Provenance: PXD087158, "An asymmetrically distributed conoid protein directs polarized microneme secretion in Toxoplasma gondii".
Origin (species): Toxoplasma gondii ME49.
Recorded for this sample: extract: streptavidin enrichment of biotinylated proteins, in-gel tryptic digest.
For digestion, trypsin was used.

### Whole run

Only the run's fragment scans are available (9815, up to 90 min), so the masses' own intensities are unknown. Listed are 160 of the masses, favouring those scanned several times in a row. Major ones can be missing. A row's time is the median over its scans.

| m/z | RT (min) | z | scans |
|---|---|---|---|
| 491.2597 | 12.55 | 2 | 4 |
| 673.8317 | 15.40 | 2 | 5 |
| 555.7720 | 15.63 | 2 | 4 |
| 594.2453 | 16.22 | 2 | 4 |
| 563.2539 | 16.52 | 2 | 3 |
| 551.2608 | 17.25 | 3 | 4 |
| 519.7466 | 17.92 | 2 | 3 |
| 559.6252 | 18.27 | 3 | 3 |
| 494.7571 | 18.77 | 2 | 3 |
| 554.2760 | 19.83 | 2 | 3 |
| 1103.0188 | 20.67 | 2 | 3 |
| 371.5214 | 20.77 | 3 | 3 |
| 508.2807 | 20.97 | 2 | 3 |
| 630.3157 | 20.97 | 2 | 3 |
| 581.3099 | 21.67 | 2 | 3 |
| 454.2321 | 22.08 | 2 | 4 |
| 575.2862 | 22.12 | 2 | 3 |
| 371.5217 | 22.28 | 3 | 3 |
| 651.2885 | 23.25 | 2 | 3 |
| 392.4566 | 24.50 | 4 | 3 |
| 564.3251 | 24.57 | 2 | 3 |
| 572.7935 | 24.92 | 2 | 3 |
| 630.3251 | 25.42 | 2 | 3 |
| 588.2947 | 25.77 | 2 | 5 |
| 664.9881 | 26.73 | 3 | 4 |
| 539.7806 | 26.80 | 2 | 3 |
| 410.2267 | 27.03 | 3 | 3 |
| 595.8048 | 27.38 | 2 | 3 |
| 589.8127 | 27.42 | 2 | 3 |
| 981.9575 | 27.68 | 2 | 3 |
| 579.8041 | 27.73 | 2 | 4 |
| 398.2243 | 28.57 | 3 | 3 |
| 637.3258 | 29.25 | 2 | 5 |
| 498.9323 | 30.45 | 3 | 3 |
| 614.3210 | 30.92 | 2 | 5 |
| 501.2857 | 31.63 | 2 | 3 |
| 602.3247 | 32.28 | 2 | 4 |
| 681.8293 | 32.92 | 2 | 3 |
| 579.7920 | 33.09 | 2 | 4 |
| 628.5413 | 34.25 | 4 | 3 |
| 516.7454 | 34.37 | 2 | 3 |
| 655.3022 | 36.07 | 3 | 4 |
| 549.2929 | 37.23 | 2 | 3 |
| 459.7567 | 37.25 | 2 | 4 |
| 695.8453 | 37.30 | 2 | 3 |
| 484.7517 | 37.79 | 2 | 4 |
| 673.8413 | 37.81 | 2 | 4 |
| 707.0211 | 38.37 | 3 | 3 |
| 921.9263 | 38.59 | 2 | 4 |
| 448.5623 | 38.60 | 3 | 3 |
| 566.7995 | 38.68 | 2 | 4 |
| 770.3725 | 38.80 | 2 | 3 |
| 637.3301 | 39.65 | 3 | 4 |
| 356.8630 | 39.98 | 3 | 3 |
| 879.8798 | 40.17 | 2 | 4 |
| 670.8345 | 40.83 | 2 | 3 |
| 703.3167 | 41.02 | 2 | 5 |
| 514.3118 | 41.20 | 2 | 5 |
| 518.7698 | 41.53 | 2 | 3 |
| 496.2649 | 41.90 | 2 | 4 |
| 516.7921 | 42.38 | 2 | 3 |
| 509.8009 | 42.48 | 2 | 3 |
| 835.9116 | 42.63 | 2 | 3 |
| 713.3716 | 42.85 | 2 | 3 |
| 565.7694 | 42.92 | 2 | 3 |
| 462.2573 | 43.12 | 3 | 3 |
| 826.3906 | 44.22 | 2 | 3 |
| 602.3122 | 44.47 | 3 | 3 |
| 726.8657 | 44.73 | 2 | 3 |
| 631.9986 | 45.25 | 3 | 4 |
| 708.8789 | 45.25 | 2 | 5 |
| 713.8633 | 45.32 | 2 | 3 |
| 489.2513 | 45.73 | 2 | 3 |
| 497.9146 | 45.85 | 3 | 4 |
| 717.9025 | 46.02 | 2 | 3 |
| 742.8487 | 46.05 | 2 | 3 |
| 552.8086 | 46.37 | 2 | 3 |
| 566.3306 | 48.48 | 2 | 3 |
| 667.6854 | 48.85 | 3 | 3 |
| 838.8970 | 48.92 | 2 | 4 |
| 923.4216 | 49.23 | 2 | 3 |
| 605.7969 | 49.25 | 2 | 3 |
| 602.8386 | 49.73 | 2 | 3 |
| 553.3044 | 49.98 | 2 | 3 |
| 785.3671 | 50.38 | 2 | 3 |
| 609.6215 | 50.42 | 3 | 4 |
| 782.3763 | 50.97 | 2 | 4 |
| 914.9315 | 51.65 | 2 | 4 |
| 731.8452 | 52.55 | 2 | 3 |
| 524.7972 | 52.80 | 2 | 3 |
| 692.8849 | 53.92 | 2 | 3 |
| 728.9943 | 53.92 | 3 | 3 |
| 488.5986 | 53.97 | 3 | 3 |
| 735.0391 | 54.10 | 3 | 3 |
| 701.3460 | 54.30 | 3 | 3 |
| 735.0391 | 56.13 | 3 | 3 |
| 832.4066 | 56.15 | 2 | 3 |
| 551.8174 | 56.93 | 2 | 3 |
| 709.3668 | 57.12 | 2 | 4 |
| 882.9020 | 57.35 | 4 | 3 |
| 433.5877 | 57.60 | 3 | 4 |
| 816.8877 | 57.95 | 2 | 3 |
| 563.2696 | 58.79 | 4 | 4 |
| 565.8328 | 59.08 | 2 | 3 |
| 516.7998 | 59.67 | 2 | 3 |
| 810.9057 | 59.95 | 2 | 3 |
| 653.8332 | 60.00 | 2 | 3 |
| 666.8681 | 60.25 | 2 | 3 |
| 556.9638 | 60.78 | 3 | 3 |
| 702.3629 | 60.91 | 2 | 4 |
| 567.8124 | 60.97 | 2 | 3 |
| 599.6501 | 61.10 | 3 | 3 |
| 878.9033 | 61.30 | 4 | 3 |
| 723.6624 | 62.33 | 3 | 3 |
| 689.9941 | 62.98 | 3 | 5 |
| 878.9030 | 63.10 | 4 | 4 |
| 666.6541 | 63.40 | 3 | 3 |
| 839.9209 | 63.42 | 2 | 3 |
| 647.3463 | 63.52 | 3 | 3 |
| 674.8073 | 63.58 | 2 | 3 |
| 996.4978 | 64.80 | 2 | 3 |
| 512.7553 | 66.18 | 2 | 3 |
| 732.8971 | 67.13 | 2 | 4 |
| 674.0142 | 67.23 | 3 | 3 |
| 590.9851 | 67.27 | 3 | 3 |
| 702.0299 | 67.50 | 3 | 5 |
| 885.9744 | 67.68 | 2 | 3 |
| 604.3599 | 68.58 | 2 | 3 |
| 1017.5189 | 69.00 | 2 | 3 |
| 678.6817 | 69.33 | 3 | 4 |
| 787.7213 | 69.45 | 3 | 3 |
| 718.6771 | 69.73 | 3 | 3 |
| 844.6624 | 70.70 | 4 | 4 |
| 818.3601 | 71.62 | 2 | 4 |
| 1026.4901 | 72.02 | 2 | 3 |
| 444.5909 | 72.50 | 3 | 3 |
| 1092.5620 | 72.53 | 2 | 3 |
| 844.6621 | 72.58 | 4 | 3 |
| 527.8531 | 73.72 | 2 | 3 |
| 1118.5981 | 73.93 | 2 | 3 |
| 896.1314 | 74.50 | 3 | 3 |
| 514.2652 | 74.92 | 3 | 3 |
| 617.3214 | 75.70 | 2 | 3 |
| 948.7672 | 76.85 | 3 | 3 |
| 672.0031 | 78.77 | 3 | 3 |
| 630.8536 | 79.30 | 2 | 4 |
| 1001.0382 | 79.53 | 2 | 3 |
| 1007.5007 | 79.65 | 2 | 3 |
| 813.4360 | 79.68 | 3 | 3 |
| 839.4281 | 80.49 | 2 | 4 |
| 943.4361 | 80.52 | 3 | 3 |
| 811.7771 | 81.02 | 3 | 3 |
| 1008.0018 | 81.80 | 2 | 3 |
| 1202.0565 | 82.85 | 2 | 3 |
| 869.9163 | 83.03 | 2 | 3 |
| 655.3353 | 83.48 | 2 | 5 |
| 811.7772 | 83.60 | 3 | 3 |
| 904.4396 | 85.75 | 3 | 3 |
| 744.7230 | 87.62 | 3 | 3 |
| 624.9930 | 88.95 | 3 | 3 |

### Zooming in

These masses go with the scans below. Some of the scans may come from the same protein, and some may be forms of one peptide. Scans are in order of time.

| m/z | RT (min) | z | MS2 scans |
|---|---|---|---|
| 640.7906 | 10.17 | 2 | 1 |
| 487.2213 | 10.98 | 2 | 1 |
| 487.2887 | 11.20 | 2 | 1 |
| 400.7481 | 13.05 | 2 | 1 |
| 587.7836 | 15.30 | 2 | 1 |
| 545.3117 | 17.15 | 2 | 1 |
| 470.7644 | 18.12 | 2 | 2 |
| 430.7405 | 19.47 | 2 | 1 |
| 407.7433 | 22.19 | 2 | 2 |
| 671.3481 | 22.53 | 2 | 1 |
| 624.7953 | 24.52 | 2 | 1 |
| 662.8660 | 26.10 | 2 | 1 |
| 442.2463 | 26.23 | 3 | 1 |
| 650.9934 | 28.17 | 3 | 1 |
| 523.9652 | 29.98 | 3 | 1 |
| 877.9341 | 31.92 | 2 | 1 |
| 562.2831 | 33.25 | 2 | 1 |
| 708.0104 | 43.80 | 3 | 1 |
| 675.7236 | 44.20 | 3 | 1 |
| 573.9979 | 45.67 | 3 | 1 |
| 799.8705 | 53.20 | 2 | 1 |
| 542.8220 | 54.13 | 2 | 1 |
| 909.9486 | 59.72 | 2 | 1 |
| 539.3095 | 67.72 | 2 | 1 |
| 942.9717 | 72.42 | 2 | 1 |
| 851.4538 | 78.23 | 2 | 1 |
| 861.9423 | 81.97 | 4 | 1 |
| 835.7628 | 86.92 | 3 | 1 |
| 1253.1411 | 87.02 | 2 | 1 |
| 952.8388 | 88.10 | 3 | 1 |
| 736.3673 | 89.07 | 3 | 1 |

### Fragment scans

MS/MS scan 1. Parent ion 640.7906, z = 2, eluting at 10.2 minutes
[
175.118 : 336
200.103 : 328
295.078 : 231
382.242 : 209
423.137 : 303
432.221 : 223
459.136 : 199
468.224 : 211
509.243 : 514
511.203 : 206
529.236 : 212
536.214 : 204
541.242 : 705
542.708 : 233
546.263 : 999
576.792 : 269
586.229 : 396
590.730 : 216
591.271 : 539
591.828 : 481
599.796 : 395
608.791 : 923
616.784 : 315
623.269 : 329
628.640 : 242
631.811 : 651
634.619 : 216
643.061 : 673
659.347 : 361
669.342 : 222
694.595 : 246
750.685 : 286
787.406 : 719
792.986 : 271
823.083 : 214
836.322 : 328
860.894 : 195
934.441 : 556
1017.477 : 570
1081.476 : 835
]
Matched peaks: 175.118 = y1+; 432.221 = y3+; 546.263 = y4+; 659.347 = y5+; 787.406 = y6+; 934.441 = y7+; 1081.476 = y8+; 541.242 = y8++; 200.103 = b2+; 529.236 = y4-NH3+; 1017.477 = y8-CH4SO+; 509.243 = y8-CH4SO++; 608.791 = precursor-CH4SO++; 423.137 = internal-QM(ox)M(ox)
Shortlist: {"AQM(ox)M(ox)QLNQER": "99%"}
Protein: Eukaryotic initiation factor-3 subunit 10, putative (TGME49_201680, S8GP08)

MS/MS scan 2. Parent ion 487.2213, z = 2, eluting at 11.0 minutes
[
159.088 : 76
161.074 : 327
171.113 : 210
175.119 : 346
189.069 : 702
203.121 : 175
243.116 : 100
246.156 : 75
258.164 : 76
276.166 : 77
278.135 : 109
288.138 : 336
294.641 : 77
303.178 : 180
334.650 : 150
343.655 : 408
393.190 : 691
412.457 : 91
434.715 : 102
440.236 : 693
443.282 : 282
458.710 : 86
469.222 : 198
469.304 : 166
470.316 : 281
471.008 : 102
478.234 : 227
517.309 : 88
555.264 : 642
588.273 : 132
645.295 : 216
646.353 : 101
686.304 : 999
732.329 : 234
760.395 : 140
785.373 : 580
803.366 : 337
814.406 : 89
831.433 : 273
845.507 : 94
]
Matched peaks: 175.119 = y1+; 246.156 = y2+; 303.178 = y3+; 440.236 = y4+; 555.264 = y5+; 278.135 = y5++; 686.304 = y6+; 343.655 = y6++; 785.373 = y7+; 393.190 = y7++; 458.710 = y8++; 189.069 = b2+; 288.138 = b3+; 334.650 = y6-H2O++; 161.074 = a2+
Shortlist: {"GMVMDHGAR": "99%"}
Protein: TCP-1 chaperonin, putative (TGME49_318410, A0A125YLR8)

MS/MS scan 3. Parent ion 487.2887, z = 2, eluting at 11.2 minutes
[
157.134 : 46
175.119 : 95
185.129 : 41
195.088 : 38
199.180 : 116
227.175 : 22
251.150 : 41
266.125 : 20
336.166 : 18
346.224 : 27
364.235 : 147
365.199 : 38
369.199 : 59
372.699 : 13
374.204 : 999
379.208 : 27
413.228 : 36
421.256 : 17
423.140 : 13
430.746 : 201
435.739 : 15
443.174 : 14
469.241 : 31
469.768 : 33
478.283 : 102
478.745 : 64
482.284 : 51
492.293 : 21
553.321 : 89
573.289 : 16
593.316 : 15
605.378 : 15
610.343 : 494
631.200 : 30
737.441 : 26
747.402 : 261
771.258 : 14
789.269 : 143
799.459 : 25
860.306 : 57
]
Matched peaks: 175.119 = y1+; 369.199 = y3+; 482.284 = y4+; 553.321 = y5+; 610.343 = y6+; 747.402 = y7+; 374.204 = y7++; 430.746 = y8++; 227.175 = b2+; 364.235 = b3+; 421.256 = b4+; 492.293 = b5+; 605.378 = b6+; 799.459 = b8+; 593.316 = y6-NH3+; 346.224 = b3-H2O+; 199.180 = a2+; 478.283 = precursor-H2O++; 157.134 = internal-AI-CO; 185.129 = internal-AI; 195.088 = internal-HG; 251.150 = internal-LH; 266.125 = internal-HGA; 379.208 = internal-LHGA
Shortlist: {"ILHGAIGHR": "99%"}
Protein: Eukaryotic initiation factor-3 subunit 10, putative (TGME49_201680, S8GP08)

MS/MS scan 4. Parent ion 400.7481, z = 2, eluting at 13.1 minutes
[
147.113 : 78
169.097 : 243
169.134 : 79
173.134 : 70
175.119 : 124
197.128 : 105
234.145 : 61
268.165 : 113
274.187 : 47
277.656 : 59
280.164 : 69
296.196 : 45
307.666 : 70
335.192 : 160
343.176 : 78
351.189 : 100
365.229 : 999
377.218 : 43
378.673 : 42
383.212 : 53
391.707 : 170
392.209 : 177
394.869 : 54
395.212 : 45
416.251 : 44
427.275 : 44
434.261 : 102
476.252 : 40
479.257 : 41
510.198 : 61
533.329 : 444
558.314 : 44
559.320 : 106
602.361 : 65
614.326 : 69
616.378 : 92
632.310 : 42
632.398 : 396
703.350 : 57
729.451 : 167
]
Matched peaks: 147.113 = y1+; 234.145 = y2+; 335.192 = y3+; 434.261 = y4+; 533.329 = y5+; 632.398 = y6+; 729.451 = y7+; 365.229 = y7++; 169.097 = b2+; 268.165 = b3+; 416.251 = y4-H2O+; 169.134 = internal-PV-CO; 197.128 = internal-PV; 296.196 = internal-PVV
Shortlist: {"APVVVTSK": "99%"}
Protein: phosphatidate phosphatase (TGME49_230690, S8F688)

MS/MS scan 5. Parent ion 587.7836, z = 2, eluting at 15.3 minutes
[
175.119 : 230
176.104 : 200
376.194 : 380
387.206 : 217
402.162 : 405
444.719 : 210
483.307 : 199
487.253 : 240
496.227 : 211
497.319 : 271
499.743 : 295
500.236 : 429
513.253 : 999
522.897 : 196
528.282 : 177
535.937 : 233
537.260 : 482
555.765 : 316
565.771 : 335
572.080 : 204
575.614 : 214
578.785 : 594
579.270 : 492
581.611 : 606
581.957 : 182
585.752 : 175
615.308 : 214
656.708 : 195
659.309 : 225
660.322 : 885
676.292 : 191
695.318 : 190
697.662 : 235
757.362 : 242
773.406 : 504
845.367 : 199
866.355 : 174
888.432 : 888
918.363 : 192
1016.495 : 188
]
Matched peaks: 175.119 = y1+; 376.194 = y3+; 513.253 = y4+; 660.322 = y5+; 773.406 = y6+; 387.206 = y6++; 888.432 = y7+; 444.719 = y7++; 1016.495 = y8+; 537.260 = y9++; 402.162 = b4+; 496.227 = y4-NH3+; 499.743 = y8-H2O++; 500.236 = y8-NH3++; 579.270 = precursor-NH3++
Shortlist: {"TGQDLFHNSR": "99%"}
Protein: Eukaryotic initiation factor-3 subunit 10, putative (TGME49_201680, S8GP08)

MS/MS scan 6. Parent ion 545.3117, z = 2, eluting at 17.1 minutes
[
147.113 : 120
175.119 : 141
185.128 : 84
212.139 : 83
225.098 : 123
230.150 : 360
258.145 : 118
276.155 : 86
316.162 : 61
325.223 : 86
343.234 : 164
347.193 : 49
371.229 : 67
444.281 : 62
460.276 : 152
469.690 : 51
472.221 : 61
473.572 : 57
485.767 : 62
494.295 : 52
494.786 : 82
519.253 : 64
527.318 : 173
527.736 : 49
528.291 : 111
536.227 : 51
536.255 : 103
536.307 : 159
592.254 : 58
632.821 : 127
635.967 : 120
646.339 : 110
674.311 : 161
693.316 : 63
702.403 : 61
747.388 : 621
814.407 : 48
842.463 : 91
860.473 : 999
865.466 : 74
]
Matched peaks: 147.113 = y1+; 276.155 = y2+; 347.193 = y3+; 460.276 = y4+; 646.339 = y6+; 747.388 = y7+; 860.473 = y8+; 494.786 = y9++; 230.150 = b2+; 343.234 = b3+; 444.281 = b4+; 258.145 = y2-H2O+; 842.463 = y8-H2O+; 212.139 = b2-H2O+; 325.223 = b3-H2O+; 536.307 = precursor-H2O++; 185.128 = internal-LA
Shortlist: {"TKLTADLAEK": "99%"}
Protein: TCP-1 chaperonin, putative (TGME49_318410, A0A125YLR8)

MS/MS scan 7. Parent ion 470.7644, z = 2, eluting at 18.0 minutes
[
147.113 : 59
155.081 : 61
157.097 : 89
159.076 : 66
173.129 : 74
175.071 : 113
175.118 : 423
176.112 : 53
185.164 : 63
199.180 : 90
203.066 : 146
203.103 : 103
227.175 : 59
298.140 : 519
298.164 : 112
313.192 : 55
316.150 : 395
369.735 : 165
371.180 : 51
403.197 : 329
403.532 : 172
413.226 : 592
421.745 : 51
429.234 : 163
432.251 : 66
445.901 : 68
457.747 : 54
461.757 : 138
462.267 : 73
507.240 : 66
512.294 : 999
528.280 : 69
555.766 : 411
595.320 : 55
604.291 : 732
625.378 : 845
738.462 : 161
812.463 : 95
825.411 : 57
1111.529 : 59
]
Matched peaks: 175.118 = y1+; 413.226 = y3+; 512.294 = y4+; 625.378 = y5+; 313.192 = y5++; 738.462 = y6+; 369.735 = y6++; 203.066 = b2+; 316.150 = b3+; 429.234 = b4+; 298.140 = b3-H2O+; 175.071 = a2+; 461.757 = precursor-H2O++; 199.180 = internal-LL-CO; 227.175 = internal-LL
Shortlist: {"DSLLVTHR": "99%"}
Protein: DNA-directed RNA polymerase II RPB3 (POLR2C, A0A125YK37)

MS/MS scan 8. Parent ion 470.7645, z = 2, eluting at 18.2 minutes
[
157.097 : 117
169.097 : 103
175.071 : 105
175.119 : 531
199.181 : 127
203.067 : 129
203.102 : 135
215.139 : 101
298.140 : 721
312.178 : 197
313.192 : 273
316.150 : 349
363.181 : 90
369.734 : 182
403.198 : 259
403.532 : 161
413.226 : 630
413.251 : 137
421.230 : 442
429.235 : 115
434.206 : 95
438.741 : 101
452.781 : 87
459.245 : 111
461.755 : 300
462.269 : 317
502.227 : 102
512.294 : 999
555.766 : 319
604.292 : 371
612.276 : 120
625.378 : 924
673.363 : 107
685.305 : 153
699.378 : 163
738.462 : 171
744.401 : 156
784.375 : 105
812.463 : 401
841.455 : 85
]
Same precursor as scan 7 and at about the same time. Shared peaks include that scan's b4+, y1+, y3+, y4+, y5+, y5++, y6+ and y6++.
Matched peaks: 175.119 = y1+; 312.178 = y2+; 413.226 = y3+; 512.294 = y4+; 625.378 = y5+; 313.192 = y5++; 738.462 = y6+; 369.734 = y6++; 413.251 = y7++; 203.067 = b2+; 316.150 = b3+; 429.235 = b4+; 298.140 = b3-H2O+; 175.071 = a2+; 461.755 = precursor-H2O++
Shortlist: {"DSLLVTHR": "99%"}
Protein: DNA-directed RNA polymerase II RPB3 (POLR2C, A0A125YK37)

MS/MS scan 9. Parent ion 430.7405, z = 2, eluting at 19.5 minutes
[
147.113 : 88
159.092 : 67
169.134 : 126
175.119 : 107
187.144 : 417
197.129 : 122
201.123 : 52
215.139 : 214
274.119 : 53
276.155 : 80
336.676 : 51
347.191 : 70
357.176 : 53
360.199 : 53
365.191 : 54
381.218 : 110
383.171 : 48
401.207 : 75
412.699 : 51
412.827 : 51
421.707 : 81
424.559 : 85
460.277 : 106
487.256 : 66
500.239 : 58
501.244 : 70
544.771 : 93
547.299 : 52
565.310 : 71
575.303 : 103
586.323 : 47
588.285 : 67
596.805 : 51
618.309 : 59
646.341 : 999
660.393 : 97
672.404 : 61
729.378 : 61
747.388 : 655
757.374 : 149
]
Relative to scan 6, this peptide measures about 229.14 Da lighter. Recurring here: that scan's y1+, y2+, y3+, y4+, y6+ and y7+. Moved by the same mass: scan 6's b4+ to 215.139 (b2+ here).
Matched peaks: 147.113 = y1+; 276.155 = y2+; 347.191 = y3+; 460.277 = y4+; 575.303 = y5+; 646.341 = y6+; 747.388 = y7+; 215.139 = b2+; 401.207 = b4+; 729.378 = y7-H2O+; 365.191 = y7-H2O++; 197.129 = b2-H2O+; 187.144 = a2+
Shortlist: {"LTADLAEK": "99%"}
Protein: TCP-1 chaperonin, putative (TGME49_318410, A0A125YLR8)

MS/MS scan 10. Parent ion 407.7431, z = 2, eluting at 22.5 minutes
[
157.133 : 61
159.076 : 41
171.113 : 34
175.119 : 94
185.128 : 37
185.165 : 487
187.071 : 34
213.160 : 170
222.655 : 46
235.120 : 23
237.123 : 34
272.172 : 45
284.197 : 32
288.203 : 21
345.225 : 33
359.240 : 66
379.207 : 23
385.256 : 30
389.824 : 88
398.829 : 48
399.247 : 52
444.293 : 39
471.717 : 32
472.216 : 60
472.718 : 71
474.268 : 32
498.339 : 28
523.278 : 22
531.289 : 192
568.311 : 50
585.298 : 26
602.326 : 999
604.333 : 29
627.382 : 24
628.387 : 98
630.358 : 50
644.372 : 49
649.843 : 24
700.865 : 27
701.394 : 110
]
Matched peaks: 175.119 = y1+; 288.203 = y2+; 359.240 = y3+; 474.268 = y4+; 531.289 = y5+; 602.326 = y6+; 701.394 = y7+; 213.160 = b2+; 284.197 = b3+; 585.298 = y6-NH3+; 185.165 = a2+; 157.133 = internal-AL-CO; 159.076 = internal-DA-CO; 171.113 = internal-VA; 185.128 = internal-AL; 187.071 = internal-DA
Shortlist: {"LVAGDALR": "99%"}
Protein: phosphatidate phosphatase (TGME49_230690, S8F688)

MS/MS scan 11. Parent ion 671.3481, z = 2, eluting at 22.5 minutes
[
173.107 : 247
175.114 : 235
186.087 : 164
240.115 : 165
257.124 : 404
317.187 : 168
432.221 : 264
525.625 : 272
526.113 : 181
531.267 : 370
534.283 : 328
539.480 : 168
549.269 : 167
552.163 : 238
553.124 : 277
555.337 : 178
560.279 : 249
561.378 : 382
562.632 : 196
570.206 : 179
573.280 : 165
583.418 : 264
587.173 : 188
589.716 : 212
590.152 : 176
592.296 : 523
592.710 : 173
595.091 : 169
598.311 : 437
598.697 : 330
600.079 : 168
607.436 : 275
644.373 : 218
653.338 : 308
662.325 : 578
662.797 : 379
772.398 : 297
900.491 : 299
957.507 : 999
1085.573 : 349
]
Matched peaks: 432.221 = y4+; 644.373 = y6+; 900.491 = y9+; 957.507 = y10+; 1085.573 = y11+; 257.124 = b3+; 534.283 = y11-H2O++; 598.311 = y12-H2O++; 186.087 = internal-GGA
Shortlist: {"AGQQGGAQLVDAAR": "90%"}
Protein: phosphatidate phosphatase (TGME49_230690, S8F688)

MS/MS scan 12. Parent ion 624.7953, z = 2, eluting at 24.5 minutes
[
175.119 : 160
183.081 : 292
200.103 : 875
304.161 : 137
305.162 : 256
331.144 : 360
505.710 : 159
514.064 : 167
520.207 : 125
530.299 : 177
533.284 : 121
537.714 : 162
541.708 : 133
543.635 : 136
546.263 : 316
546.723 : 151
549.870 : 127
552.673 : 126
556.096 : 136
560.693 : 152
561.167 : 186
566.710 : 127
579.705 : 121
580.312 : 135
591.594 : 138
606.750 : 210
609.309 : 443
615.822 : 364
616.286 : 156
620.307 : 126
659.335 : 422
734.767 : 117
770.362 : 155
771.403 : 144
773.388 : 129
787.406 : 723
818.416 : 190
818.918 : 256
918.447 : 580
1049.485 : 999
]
Compared with scan 1, this peptide measures about 31.99 Da lighter. The peaks in common include scan 1's b2+, y1+, y4+ and y6+. Shifted by that mass: scan 1's y8+ to 1049.485.
Matched peaks: 175.119 = y1+; 304.161 = y2+; 546.263 = y4+; 787.406 = y6+; 918.447 = y7+; 1049.485 = y8+; 200.103 = b2+; 331.144 = b3+; 616.286 = precursor-NH3++
Shortlist: {"AQMMQLNQER": "99%"}
Protein: Eukaryotic initiation factor-3 subunit 10, putative (TGME49_201680, S8GP08)

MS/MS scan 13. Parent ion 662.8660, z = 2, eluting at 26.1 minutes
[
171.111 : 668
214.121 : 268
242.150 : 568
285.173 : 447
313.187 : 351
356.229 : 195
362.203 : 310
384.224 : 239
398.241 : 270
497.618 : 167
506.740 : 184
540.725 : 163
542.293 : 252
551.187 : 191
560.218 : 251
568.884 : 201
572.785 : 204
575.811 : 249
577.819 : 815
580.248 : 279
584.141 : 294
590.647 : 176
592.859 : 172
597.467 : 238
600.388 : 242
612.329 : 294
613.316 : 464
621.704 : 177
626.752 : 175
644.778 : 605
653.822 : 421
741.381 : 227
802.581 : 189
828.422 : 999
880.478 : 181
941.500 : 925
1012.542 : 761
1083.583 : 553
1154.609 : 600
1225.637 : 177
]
Matched peaks: 362.203 = y4+; 741.381 = y7+; 828.422 = y8+; 941.500 = y9+; 1012.542 = y10+; 1083.583 = y11+; 542.293 = y11++; 1154.609 = y12+; 577.819 = y12++; 1225.637 = y13+; 171.111 = b2+; 242.150 = b3+; 313.187 = b4+; 384.224 = b5+; 356.229 = a5+
Shortlist: {"VAAAALSEHLSAGK": "99%"}
Protein: Eukaryotic initiation factor-3 subunit 10, putative (TGME49_201680, S8GP08)

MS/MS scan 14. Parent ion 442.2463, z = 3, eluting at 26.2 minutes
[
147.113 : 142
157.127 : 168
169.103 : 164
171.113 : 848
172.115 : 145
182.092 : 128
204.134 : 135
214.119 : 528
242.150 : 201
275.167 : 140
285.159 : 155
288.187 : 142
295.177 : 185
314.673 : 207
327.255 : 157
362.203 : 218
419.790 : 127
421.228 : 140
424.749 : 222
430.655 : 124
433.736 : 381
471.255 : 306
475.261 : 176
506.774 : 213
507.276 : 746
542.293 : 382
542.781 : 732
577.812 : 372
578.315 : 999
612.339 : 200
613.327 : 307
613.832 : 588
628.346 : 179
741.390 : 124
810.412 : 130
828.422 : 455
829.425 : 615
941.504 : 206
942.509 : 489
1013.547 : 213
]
Same neutral mass as scan 13, in a different charge state and at about the same time. Shared peaks include scan 13's b2+, b3+, y4+, y7+, y8+, y9+, y11++ and y12++.
Matched peaks: 147.113 = y1+; 204.134 = y2+; 362.203 = y4+; 612.339 = y6+; 741.390 = y7+; 828.422 = y8+; 941.504 = y9+; 471.255 = y9++; 506.774 = y10++; 542.293 = y11++; 577.812 = y12++; 613.327 = y13++; 171.113 = b2+; 242.150 = b3+; 810.412 = y8-H2O+; 295.177 = b4-H2O+; 214.119 = internal-AAA; 172.115 = b2+ 13C
Shortlist: {"VAAAALSEHLSAGK": "99%"}
Protein: Eukaryotic initiation factor-3 subunit 10, putative (TGME49_201680, S8GP08)

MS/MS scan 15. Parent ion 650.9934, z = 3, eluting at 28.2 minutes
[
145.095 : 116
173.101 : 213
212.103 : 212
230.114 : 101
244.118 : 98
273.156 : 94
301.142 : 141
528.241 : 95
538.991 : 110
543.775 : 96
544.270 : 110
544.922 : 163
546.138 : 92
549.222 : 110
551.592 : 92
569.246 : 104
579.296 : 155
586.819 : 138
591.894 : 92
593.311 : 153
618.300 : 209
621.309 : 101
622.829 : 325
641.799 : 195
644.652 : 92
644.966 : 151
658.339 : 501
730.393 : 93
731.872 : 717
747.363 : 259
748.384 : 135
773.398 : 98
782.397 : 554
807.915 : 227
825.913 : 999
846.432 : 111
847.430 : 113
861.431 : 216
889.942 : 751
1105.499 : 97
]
Matched peaks: 658.339 = y14++; 731.872 = y15++; 782.397 = y16++; 825.913 = y17++; 861.431 = y18++; 889.942 = y19++; 230.114 = b3+; 773.398 = y16-H2O++; 212.103 = b3-H2O+; 145.095 = a2+
Shortlist: {"ATGASTFASAAEARPSGGSVR": "90%"}
Protein: DNA-directed RNA polymerase II RPB3 (POLR2C, A0A125YK37)

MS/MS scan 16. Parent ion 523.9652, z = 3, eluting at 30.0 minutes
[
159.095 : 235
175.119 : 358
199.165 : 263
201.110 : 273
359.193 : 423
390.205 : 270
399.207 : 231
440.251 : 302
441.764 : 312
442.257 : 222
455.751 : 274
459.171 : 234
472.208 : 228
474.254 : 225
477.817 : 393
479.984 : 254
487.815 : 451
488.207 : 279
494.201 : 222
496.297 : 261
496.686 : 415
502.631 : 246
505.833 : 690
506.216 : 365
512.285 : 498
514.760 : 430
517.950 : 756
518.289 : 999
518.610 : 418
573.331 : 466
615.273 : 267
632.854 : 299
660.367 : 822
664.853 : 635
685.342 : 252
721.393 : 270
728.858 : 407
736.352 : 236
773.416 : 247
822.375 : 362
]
Matched peaks: 175.119 = y1+; 573.331 = y5+; 660.367 = y6+; 664.853 = y12++; 721.393 = y13++; 632.854 = y12-CH4SO++; 502.631 = precursor-CH4SO+++; 518.289 = precursor-NH3+++
Shortlist: {"KLTM(ox)LLGHSTLPSR": "90%"}
Protein: Eukaryotic initiation factor-3 subunit 10, putative (TGME49_201680, S8GP08)

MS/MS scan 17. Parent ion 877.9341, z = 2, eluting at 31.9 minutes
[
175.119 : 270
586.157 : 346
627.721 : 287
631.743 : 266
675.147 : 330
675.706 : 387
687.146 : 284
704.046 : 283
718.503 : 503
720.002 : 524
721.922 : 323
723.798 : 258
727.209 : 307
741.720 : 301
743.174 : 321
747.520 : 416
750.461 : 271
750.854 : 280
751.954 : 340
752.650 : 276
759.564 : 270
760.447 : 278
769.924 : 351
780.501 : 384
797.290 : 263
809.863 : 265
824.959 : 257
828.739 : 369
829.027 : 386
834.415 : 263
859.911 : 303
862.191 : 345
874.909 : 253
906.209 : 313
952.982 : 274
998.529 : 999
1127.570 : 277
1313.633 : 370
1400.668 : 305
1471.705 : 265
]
Matched peaks: 175.119 = y1+; 998.529 = y10+; 1127.570 = y11+; 1313.633 = y13+; 1400.668 = y14+; 1471.705 = y15+; 834.415 = y17++
Shortlist: {"SPVASGEEPEGAPATLSR": "90%"}
Protein: phosphatidate phosphatase (TGME49_230690, S8F688)

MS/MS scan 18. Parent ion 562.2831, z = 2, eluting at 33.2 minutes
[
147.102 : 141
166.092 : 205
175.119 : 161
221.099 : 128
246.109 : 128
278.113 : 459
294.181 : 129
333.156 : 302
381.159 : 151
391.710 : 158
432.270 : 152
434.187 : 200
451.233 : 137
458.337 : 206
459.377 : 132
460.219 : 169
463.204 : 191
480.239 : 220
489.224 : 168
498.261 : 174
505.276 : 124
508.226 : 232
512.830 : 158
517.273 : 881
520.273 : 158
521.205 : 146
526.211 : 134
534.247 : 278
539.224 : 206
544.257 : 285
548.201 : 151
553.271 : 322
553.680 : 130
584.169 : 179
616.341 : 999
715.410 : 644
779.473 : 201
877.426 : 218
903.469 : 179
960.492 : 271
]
Matched peaks: 175.119 = y1+; 517.273 = y5+; 616.341 = y6+; 715.410 = y7+; 903.469 = y9+; 960.492 = y10+; 278.113 = b3+; 508.226 = b5+; 553.271 = precursor-H2O++
Shortlist: {"YGGMVVGVEGR": "99%"}
Protein: SAM-dependent methyltransferase RsmB-F/NOP2-type catalytic core domain-containing protein (TGME49_206300, S8F8Q5)

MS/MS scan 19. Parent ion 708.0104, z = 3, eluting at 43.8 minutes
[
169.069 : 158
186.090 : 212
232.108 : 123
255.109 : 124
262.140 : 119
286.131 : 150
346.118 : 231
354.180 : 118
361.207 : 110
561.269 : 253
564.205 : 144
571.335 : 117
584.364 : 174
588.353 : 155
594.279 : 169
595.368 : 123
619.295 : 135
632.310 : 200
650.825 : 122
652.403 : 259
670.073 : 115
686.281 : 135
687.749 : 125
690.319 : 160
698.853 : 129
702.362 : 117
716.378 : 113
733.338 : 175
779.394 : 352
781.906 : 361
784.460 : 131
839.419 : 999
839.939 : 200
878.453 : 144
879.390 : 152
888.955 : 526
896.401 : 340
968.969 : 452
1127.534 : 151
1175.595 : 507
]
Matched peaks: 262.140 = y2+; 361.207 = y3+; 779.394 = y7+; 1175.595 = y11+; 781.906 = y15++; 839.419 = y16++; 888.955 = y17++; 968.969 = y18++; 186.090 = b2+; 346.118 = b3+
Shortlist: {"ANC(cam)VDSTAKPEAVFAAEVDK": "90%"}
Protein: rRNA 2'-O-methyltransferase fibrillarin (TGME49_311430, A0A125YVR6)

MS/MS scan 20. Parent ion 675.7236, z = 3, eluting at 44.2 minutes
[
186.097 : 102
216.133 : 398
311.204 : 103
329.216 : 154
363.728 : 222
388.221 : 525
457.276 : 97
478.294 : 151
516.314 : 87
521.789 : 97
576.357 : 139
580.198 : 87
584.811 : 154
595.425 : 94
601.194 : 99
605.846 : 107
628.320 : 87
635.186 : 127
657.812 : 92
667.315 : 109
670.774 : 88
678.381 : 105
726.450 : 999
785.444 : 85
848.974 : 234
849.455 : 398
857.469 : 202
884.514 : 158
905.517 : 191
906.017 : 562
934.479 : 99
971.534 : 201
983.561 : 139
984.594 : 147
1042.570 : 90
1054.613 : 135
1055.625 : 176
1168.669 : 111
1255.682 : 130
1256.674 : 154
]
Matched peaks: 388.221 = y4+; 516.314 = y5+; 726.450 = y7+; 363.728 = y7++; 971.534 = y9+; 1042.570 = y10+; 521.789 = y10++; 1255.682 = y13+; 848.974 = y18++; 905.517 = y19++; 216.133 = b2+; 329.216 = b3+; 457.276 = b5+; 884.514 = b10+; 1168.669 = b13+; 186.097 = y4-NH3++; 311.204 = b3-H2O+
Shortlist: {"SKLGATIVGGVANMPIKPGSK": "99%"}
Protein: rRNA 2'-O-methyltransferase fibrillarin (TGME49_311430, A0A125YVR6)

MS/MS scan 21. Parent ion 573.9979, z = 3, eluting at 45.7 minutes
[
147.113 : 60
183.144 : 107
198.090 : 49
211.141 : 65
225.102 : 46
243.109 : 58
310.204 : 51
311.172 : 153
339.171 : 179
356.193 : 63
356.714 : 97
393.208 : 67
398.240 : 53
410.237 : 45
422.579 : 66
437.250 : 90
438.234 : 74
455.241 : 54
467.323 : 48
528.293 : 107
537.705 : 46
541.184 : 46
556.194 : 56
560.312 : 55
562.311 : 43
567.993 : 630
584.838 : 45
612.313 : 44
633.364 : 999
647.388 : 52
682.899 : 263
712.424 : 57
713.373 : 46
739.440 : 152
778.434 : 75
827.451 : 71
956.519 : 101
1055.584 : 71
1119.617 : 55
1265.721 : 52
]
Matched peaks: 147.113 = y1+; 956.519 = y8+; 1055.584 = y9+; 528.293 = y9++; 584.838 = y10++; 1265.721 = y11+; 633.364 = y11++; 682.899 = y12++; 739.440 = y13++; 243.109 = b2+; 356.193 = b3+; 437.250 = b4-H2O+; 438.234 = b4-NH3+; 647.388 = b6-H2O+; 778.434 = b14-H2O++; 567.993 = precursor-H2O+++
Shortlist: {"QNIVPIVEDARQPLK": "99%"}
Protein: rRNA 2'-O-methyltransferase fibrillarin (TGME49_311430, A0A125YVR6)

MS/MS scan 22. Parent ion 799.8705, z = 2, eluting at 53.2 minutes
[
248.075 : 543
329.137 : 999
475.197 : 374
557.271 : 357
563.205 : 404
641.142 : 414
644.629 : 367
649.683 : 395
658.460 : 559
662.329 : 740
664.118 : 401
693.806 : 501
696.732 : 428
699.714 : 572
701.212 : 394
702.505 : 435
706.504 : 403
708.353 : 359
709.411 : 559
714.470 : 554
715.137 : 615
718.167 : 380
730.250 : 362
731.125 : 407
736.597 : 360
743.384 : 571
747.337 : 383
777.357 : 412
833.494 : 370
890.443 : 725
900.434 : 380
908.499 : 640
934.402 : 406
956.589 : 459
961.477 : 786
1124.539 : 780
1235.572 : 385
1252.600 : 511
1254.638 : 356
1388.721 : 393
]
Matched peaks: 662.329 = y5+; 777.357 = y6+; 890.443 = y7+; 961.477 = y8+; 1124.539 = y9+; 1252.600 = y10+; 475.197 = b4+; 1235.572 = y10-NH3+
Shortlist: {"C(cam)SVQYALDVVC(cam)ER": "99%"}
Protein: DNA-directed RNA polymerase II RPB3 (POLR2C, A0A125YK37)

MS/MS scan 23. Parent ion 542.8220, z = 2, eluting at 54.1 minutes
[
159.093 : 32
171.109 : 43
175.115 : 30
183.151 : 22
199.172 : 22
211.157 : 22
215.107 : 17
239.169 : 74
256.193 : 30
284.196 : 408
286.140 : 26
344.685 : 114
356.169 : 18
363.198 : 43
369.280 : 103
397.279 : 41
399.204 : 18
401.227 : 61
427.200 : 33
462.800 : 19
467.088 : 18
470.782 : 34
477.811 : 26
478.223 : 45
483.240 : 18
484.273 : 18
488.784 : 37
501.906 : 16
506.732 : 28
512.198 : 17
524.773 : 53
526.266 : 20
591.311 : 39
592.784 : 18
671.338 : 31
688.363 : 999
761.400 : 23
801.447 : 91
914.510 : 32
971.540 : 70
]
Matched peaks: 363.198 = y3+; 478.223 = y4+; 591.311 = y5+; 688.363 = y6+; 344.685 = y6++; 801.447 = y7+; 401.227 = y7++; 971.540 = y9+; 284.196 = b3+; 397.279 = b4+; 671.338 = y6-NH3+
Shortlist: {"LGLLPIDSTR": "99%"}
Protein: DNA-directed RNA polymerase II RPB3 (POLR2C, A0A125YK37)

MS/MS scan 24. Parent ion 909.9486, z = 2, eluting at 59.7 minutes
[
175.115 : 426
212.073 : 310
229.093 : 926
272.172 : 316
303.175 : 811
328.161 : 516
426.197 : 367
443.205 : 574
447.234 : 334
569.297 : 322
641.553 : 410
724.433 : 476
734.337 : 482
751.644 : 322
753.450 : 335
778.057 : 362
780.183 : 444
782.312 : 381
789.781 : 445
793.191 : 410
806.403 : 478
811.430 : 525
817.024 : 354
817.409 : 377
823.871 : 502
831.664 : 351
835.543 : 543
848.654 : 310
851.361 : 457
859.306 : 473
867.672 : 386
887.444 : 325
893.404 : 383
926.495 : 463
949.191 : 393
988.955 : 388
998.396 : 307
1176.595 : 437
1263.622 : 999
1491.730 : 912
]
Matched peaks: 272.172 = y2+; 724.433 = y6+; 926.495 = y8+; 1176.595 = y10+; 1263.622 = y11+; 1491.730 = y13+; 229.093 = b2+; 328.161 = b3+; 893.404 = b8+
Shortlist: {"NNVDISSYDSPLEIPR": "90%"}
Protein: SAM-dependent methyltransferase RsmB-F/NOP2-type catalytic core domain-containing protein (TGME49_206300, S8F8Q5)

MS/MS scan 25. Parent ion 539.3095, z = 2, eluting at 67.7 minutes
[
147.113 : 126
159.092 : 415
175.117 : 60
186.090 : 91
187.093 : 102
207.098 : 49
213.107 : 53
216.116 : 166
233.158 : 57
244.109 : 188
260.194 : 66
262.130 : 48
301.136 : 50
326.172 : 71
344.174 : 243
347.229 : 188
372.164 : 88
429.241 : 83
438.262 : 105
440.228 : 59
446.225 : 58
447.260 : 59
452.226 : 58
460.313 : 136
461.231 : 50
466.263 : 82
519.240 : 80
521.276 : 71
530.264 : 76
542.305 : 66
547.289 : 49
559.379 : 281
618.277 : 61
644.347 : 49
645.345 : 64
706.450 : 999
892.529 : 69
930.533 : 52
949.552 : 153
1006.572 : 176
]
Matched peaks: 147.113 = y1+; 260.194 = y2+; 347.229 = y3+; 460.313 = y4+; 559.379 = y5+; 706.450 = y6+; 892.529 = y7+; 949.552 = y8+; 1006.572 = y9+; 186.090 = b3+; 372.164 = b4+; 519.240 = b5+; 344.174 = a4+; 244.109 = internal-GW; 447.260 = internal-FVIS; 159.092 = W immonium
Shortlist: {"AGGWFVISIK": "99%"}
Protein: rRNA 2'-O-methyltransferase fibrillarin (TGME49_311430, A0A125YVR6)

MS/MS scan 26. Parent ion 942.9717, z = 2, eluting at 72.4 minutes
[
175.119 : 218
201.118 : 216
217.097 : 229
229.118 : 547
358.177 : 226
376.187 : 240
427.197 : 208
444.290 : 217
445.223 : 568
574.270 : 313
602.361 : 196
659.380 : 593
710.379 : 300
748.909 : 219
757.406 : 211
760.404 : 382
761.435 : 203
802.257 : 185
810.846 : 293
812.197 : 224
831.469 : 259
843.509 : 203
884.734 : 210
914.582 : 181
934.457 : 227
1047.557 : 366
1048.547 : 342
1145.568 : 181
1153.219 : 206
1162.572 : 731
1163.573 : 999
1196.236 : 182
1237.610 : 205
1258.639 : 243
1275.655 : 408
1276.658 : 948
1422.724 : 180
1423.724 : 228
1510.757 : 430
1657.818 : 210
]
Matched peaks: 175.119 = y1+; 444.290 = y4+; 602.361 = y6+; 659.380 = y7+; 831.469 = y9+; 1162.572 = y12+; 1275.655 = y13+; 1422.724 = y14+; 229.118 = b2+; 376.187 = b3+; 1258.639 = y13-NH3+; 358.177 = b3-H2O+; 934.457 = precursor-NH3++; 1163.573 = y12+ 13C; 1423.724 = y14+ 13C
Shortlist: {"EVFSFIDDTATGGTGVLR": "99%"}
Protein: DNA-directed RNA polymerase II RPB3 (POLR2C, A0A125YK37)

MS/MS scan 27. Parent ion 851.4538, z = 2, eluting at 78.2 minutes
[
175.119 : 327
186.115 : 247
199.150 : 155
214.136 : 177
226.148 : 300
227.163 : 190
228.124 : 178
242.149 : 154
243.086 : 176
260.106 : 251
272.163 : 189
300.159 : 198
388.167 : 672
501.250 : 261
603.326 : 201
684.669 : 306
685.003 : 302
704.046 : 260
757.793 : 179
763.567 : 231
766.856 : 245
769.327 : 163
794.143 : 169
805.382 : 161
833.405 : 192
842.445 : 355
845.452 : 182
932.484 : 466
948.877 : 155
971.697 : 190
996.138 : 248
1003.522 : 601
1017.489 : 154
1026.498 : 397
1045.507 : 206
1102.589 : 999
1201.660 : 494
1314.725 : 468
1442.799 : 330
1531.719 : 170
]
Matched peaks: 175.119 = y1+; 603.326 = y4+; 845.452 = y6+; 932.484 = y7+; 1003.522 = y8+; 1102.589 = y9+; 1201.660 = y10+; 1442.799 = y12+; 260.106 = b2+; 388.167 = b3+; 501.250 = b4+; 842.445 = precursor-H2O++; 242.149 = internal-QL
Shortlist: {"MQQLVVASELELWR": "99%"}
Protein: Eukaryotic initiation factor-3 subunit 10, putative (TGME49_201680, S8GP08)

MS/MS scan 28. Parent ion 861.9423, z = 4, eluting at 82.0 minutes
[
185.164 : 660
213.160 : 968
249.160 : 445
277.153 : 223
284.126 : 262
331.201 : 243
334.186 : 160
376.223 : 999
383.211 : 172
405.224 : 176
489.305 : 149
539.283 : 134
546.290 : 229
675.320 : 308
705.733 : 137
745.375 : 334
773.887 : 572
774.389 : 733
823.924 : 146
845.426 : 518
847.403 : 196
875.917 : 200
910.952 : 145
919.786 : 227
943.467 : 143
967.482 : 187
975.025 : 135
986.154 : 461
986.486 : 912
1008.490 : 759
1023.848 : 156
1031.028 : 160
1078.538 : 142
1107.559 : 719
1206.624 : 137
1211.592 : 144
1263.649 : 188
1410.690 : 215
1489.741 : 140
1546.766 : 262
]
Matched peaks: 675.320 = y5+; 774.389 = y6+; 845.426 = y7+; 1008.490 = y8+; 1107.559 = y9+; 1206.624 = y10+; 1263.649 = y11+; 1489.741 = y13+; 745.375 = y13++; 1546.766 = y14+; 773.887 = y14++; 919.786 = y26+++; 943.467 = y27+++; 986.154 = y29+++; 1023.848 = y30+++; 213.160 = b2+; 376.223 = b3+; 489.305 = b4+; 185.164 = a2+; 249.160 = internal-LY-CO; 277.153 = internal-LY; 284.126 = internal-GPE; 986.486 = y29+++ 13C
Shortlist: {"VLYLGAAN(deam)GTTVSHVSDIVGPEGVVYAVEFSHR": "55%", "anything else": "45%"}
Protein: rRNA 2'-O-methyltransferase fibrillarin (TGME49_311430, A0A125YVR6), if the peptide is right

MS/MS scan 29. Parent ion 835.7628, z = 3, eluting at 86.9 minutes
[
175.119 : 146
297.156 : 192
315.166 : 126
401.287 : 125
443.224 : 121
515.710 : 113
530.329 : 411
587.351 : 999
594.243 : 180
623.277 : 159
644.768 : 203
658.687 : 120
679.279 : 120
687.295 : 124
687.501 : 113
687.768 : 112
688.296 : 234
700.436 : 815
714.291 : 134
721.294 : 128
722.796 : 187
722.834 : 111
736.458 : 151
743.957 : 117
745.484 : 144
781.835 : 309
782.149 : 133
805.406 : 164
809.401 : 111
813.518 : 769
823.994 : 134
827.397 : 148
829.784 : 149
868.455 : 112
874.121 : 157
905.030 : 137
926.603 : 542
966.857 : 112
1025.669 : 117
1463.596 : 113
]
Matched peaks: 175.119 = y1+; 401.287 = y3+; 530.329 = y4+; 587.351 = y5+; 700.436 = y6+; 813.518 = y7+; 926.603 = y8+; 1025.669 = y9+; 315.166 = b4+; 443.224 = b5+; 687.295 = b7+; 297.156 = b4-H2O+
Shortlist: {"AATAQDESTGDGTTSSVLLIGELLR": "90%"}
Protein: TCP-1 chaperonin, putative (TGME49_318410, A0A125YLR8)

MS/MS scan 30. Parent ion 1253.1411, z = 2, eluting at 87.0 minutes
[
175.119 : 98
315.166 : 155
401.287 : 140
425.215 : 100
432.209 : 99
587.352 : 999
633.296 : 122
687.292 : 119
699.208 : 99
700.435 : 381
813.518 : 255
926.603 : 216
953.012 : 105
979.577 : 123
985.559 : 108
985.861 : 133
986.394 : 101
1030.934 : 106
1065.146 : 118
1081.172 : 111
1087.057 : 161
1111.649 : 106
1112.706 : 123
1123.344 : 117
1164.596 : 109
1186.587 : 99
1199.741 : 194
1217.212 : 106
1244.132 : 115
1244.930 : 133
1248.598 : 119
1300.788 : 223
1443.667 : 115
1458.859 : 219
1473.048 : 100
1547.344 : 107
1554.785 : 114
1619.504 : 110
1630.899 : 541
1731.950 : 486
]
Same neutral mass as scan 29, at another charge and at about the same time. The peaks in common include scan 29's b4+, b7+, y1+, y3+, y5+, y6+, y7+ and y8+.
Matched peaks: 175.119 = y1+; 401.287 = y3+; 587.352 = y5+; 700.435 = y6+; 813.518 = y7+; 926.603 = y8+; 1112.706 = y10+; 1199.741 = y11+; 1300.788 = y12+; 1458.859 = y14+; 1630.899 = y16+; 1731.950 = y17+; 315.166 = b4+; 687.292 = b7+; 1087.057 = y21-H2O++; 425.215 = b5-H2O+; 1244.132 = precursor-H2O++
Shortlist: {"AATAQDESTGDGTTSSVLLIGELLR": "99%"}
Protein: TCP-1 chaperonin, putative (TGME49_318410, A0A125YLR8)

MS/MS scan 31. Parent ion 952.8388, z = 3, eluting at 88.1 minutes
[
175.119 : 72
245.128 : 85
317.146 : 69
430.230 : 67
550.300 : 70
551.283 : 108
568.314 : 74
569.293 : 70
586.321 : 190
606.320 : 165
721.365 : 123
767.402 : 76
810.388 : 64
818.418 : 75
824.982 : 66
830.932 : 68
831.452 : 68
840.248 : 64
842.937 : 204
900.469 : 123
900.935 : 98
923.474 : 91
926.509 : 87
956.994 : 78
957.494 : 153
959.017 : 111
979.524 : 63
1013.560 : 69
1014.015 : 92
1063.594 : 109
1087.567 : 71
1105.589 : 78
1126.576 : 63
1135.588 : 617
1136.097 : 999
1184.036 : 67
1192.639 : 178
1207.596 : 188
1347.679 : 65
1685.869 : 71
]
Matched peaks: nothing assigned
Shortlist: none found

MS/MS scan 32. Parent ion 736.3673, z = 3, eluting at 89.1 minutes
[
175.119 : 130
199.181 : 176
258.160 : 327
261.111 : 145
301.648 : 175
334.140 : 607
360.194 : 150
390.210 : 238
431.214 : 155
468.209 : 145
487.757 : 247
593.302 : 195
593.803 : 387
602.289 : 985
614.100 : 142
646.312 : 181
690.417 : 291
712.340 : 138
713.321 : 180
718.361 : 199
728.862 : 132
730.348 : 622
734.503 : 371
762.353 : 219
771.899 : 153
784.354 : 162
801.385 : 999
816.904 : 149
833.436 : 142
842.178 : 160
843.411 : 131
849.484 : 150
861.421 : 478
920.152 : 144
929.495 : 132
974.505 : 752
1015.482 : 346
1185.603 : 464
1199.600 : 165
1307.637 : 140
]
Matched peaks: 175.119 = y1+; 390.210 = y3+; 602.289 = y5+; 301.648 = y5++; 730.348 = y6+; 801.385 = y7+; 1015.482 = y9+; 360.194 = b3+; 762.353 = b7+; 861.421 = b8+; 974.505 = b9+; 1307.637 = b12+; 712.340 = y6-H2O+; 713.321 = y6-NH3+; 784.354 = y7-NH3+; 843.411 = b8-H2O+; 334.140 = internal-FAD
Shortlist: {"M(ox)LVGMVDVIFADVAQPDQSR": "95%"}
Protein: rRNA 2'-O-methyltransferase fibrillarin (TGME49_311430, A0A125YVR6)

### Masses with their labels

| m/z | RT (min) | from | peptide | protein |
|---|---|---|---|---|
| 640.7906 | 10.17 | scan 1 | AQM(ox)M(ox)QLNQER | Eukaryotic initiation factor-3 subunit 10, putative (S8GP08) |
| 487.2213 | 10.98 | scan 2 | GMVMDHGAR | TCP-1 chaperonin, putative (A0A125YLR8) |
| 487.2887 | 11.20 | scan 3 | ILHGAIGHR | Eukaryotic initiation factor-3 subunit 10, putative (S8GP08) |
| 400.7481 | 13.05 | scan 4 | APVVVTSK | phosphatidate phosphatase (S8F688) |
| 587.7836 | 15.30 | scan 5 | TGQDLFHNSR | Eukaryotic initiation factor-3 subunit 10, putative (S8GP08) |
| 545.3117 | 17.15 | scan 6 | TKLTADLAEK | TCP-1 chaperonin, putative (A0A125YLR8) |
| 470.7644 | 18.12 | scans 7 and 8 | DSLLVTHR | POLR2C |
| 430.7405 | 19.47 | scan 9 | LTADLAEK | TCP-1 chaperonin, putative (A0A125YLR8) |
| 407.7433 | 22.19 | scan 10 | LVAGDALR | phosphatidate phosphatase (S8F688) |
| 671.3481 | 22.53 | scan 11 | AGQQGGAQLVDAAR | phosphatidate phosphatase (S8F688) |
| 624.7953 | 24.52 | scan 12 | AQMMQLNQER | Eukaryotic initiation factor-3 subunit 10, putative (S8GP08) |
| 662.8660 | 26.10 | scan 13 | VAAAALSEHLSAGK | Eukaryotic initiation factor-3 subunit 10, putative (S8GP08) |
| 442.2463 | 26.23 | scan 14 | VAAAALSEHLSAGK | Eukaryotic initiation factor-3 subunit 10, putative (S8GP08) |
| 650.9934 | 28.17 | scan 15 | ATGASTFASAAEARPSGGSVR | POLR2C |
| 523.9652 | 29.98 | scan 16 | KLTM(ox)LLGHSTLPSR | Eukaryotic initiation factor-3 subunit 10, putative (S8GP08) |
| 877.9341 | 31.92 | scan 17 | SPVASGEEPEGAPATLSR | phosphatidate phosphatase (S8F688) |
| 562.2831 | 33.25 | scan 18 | YGGMVVGVEGR | SAM-dependent methyltransferase RsmB-F/NOP2-type catalytic core domain-containing protein (S8F8Q5) |
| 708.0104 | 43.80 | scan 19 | ANC(cam)VDSTAKPEAVFAAEVDK | rRNA 2'-O-methyltransferase fibrillarin (A0A125YVR6) |
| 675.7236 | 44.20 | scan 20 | SKLGATIVGGVANMPIKPGSK | rRNA 2'-O-methyltransferase fibrillarin (A0A125YVR6) |
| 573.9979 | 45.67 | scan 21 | QNIVPIVEDARQPLK | rRNA 2'-O-methyltransferase fibrillarin (A0A125YVR6) |
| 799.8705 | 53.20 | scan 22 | C(cam)SVQYALDVVC(cam)ER | POLR2C |
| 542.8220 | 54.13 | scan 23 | LGLLPIDSTR | POLR2C |
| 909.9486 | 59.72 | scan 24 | NNVDISSYDSPLEIPR | SAM-dependent methyltransferase RsmB-F/NOP2-type catalytic core domain-containing protein (S8F8Q5) |
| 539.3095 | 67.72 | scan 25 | AGGWFVISIK | rRNA 2'-O-methyltransferase fibrillarin (A0A125YVR6) |
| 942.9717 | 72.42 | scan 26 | EVFSFIDDTATGGTGVLR | POLR2C |
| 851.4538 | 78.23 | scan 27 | MQQLVVASELELWR | Eukaryotic initiation factor-3 subunit 10, putative (S8GP08) |
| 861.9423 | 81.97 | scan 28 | VLYLGAAN(deam)GTTVSHVSDIVGPEGVVYAVEFSHR (uncertain) | rRNA 2'-O-methyltransferase fibrillarin (A0A125YVR6), if the peptide is right |
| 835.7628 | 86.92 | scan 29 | AATAQDESTGDGTTSSVLLIGELLR | TCP-1 chaperonin, putative (A0A125YLR8) |
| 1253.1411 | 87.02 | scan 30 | AATAQDESTGDGTTSSVLLIGELLR | TCP-1 chaperonin, putative (A0A125YLR8) |
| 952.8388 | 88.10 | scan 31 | unlabelled | - |
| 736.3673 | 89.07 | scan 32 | M(ox)LVGMVDVIFADVAQPDQSR | rRNA 2'-O-methyltransferase fibrillarin (A0A125YVR6) |

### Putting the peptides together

- Scans 1, 3, 5, 12, 13, 14, 16 and 27: 6 peptides of Eukaryotic initiation factor-3 subunit 10, putative (TGME49_201680, S8GP08). These scans cover residues 29-37, 244-257, 281-290, 384-397, 711-720 and 992-1005 of its 1033 residues.
- Scans 2, 6, 9, 29 and 30: 4 peptides of TCP-1 chaperonin, putative (TGME49_318410, A0A125YLR8). These scans cover residues 78-102, 160-169 and 212-220 of its 537 residues.
- Scans 4, 10, 11 and 17: 4 peptides of phosphatidate phosphatase (TGME49_230690, S8F688). These scans cover residues 175-182, 194-211, 427-434 and 912-925 of its 1575 residues.
- Scans 7, 8, 15, 22, 23 and 26: 5 peptides of DNA-directed RNA polymerase II RPB3 (POLR2C, A0A125YK37). These scans cover residues 212-221, 240-260, 367-384 and 460-480 of its 484 residues.
- Scans 18 and 24: 2 peptides of SAM-dependent methyltransferase RsmB-F/NOP2-type catalytic core domain-containing protein (TGME49_206300, S8F8Q5). These scans cover residues 35-50 and 336-346 of its 825 residues.
- Scans 19, 20, 21, 25 and 32: 5 peptides of rRNA 2'-O-methyltransferase fibrillarin (TGME49_311430, A0A125YVR6). These scans cover residues 126-146, 192-206, 209-228 and 240-269 of its 304 residues. Scan 28 may belong here too.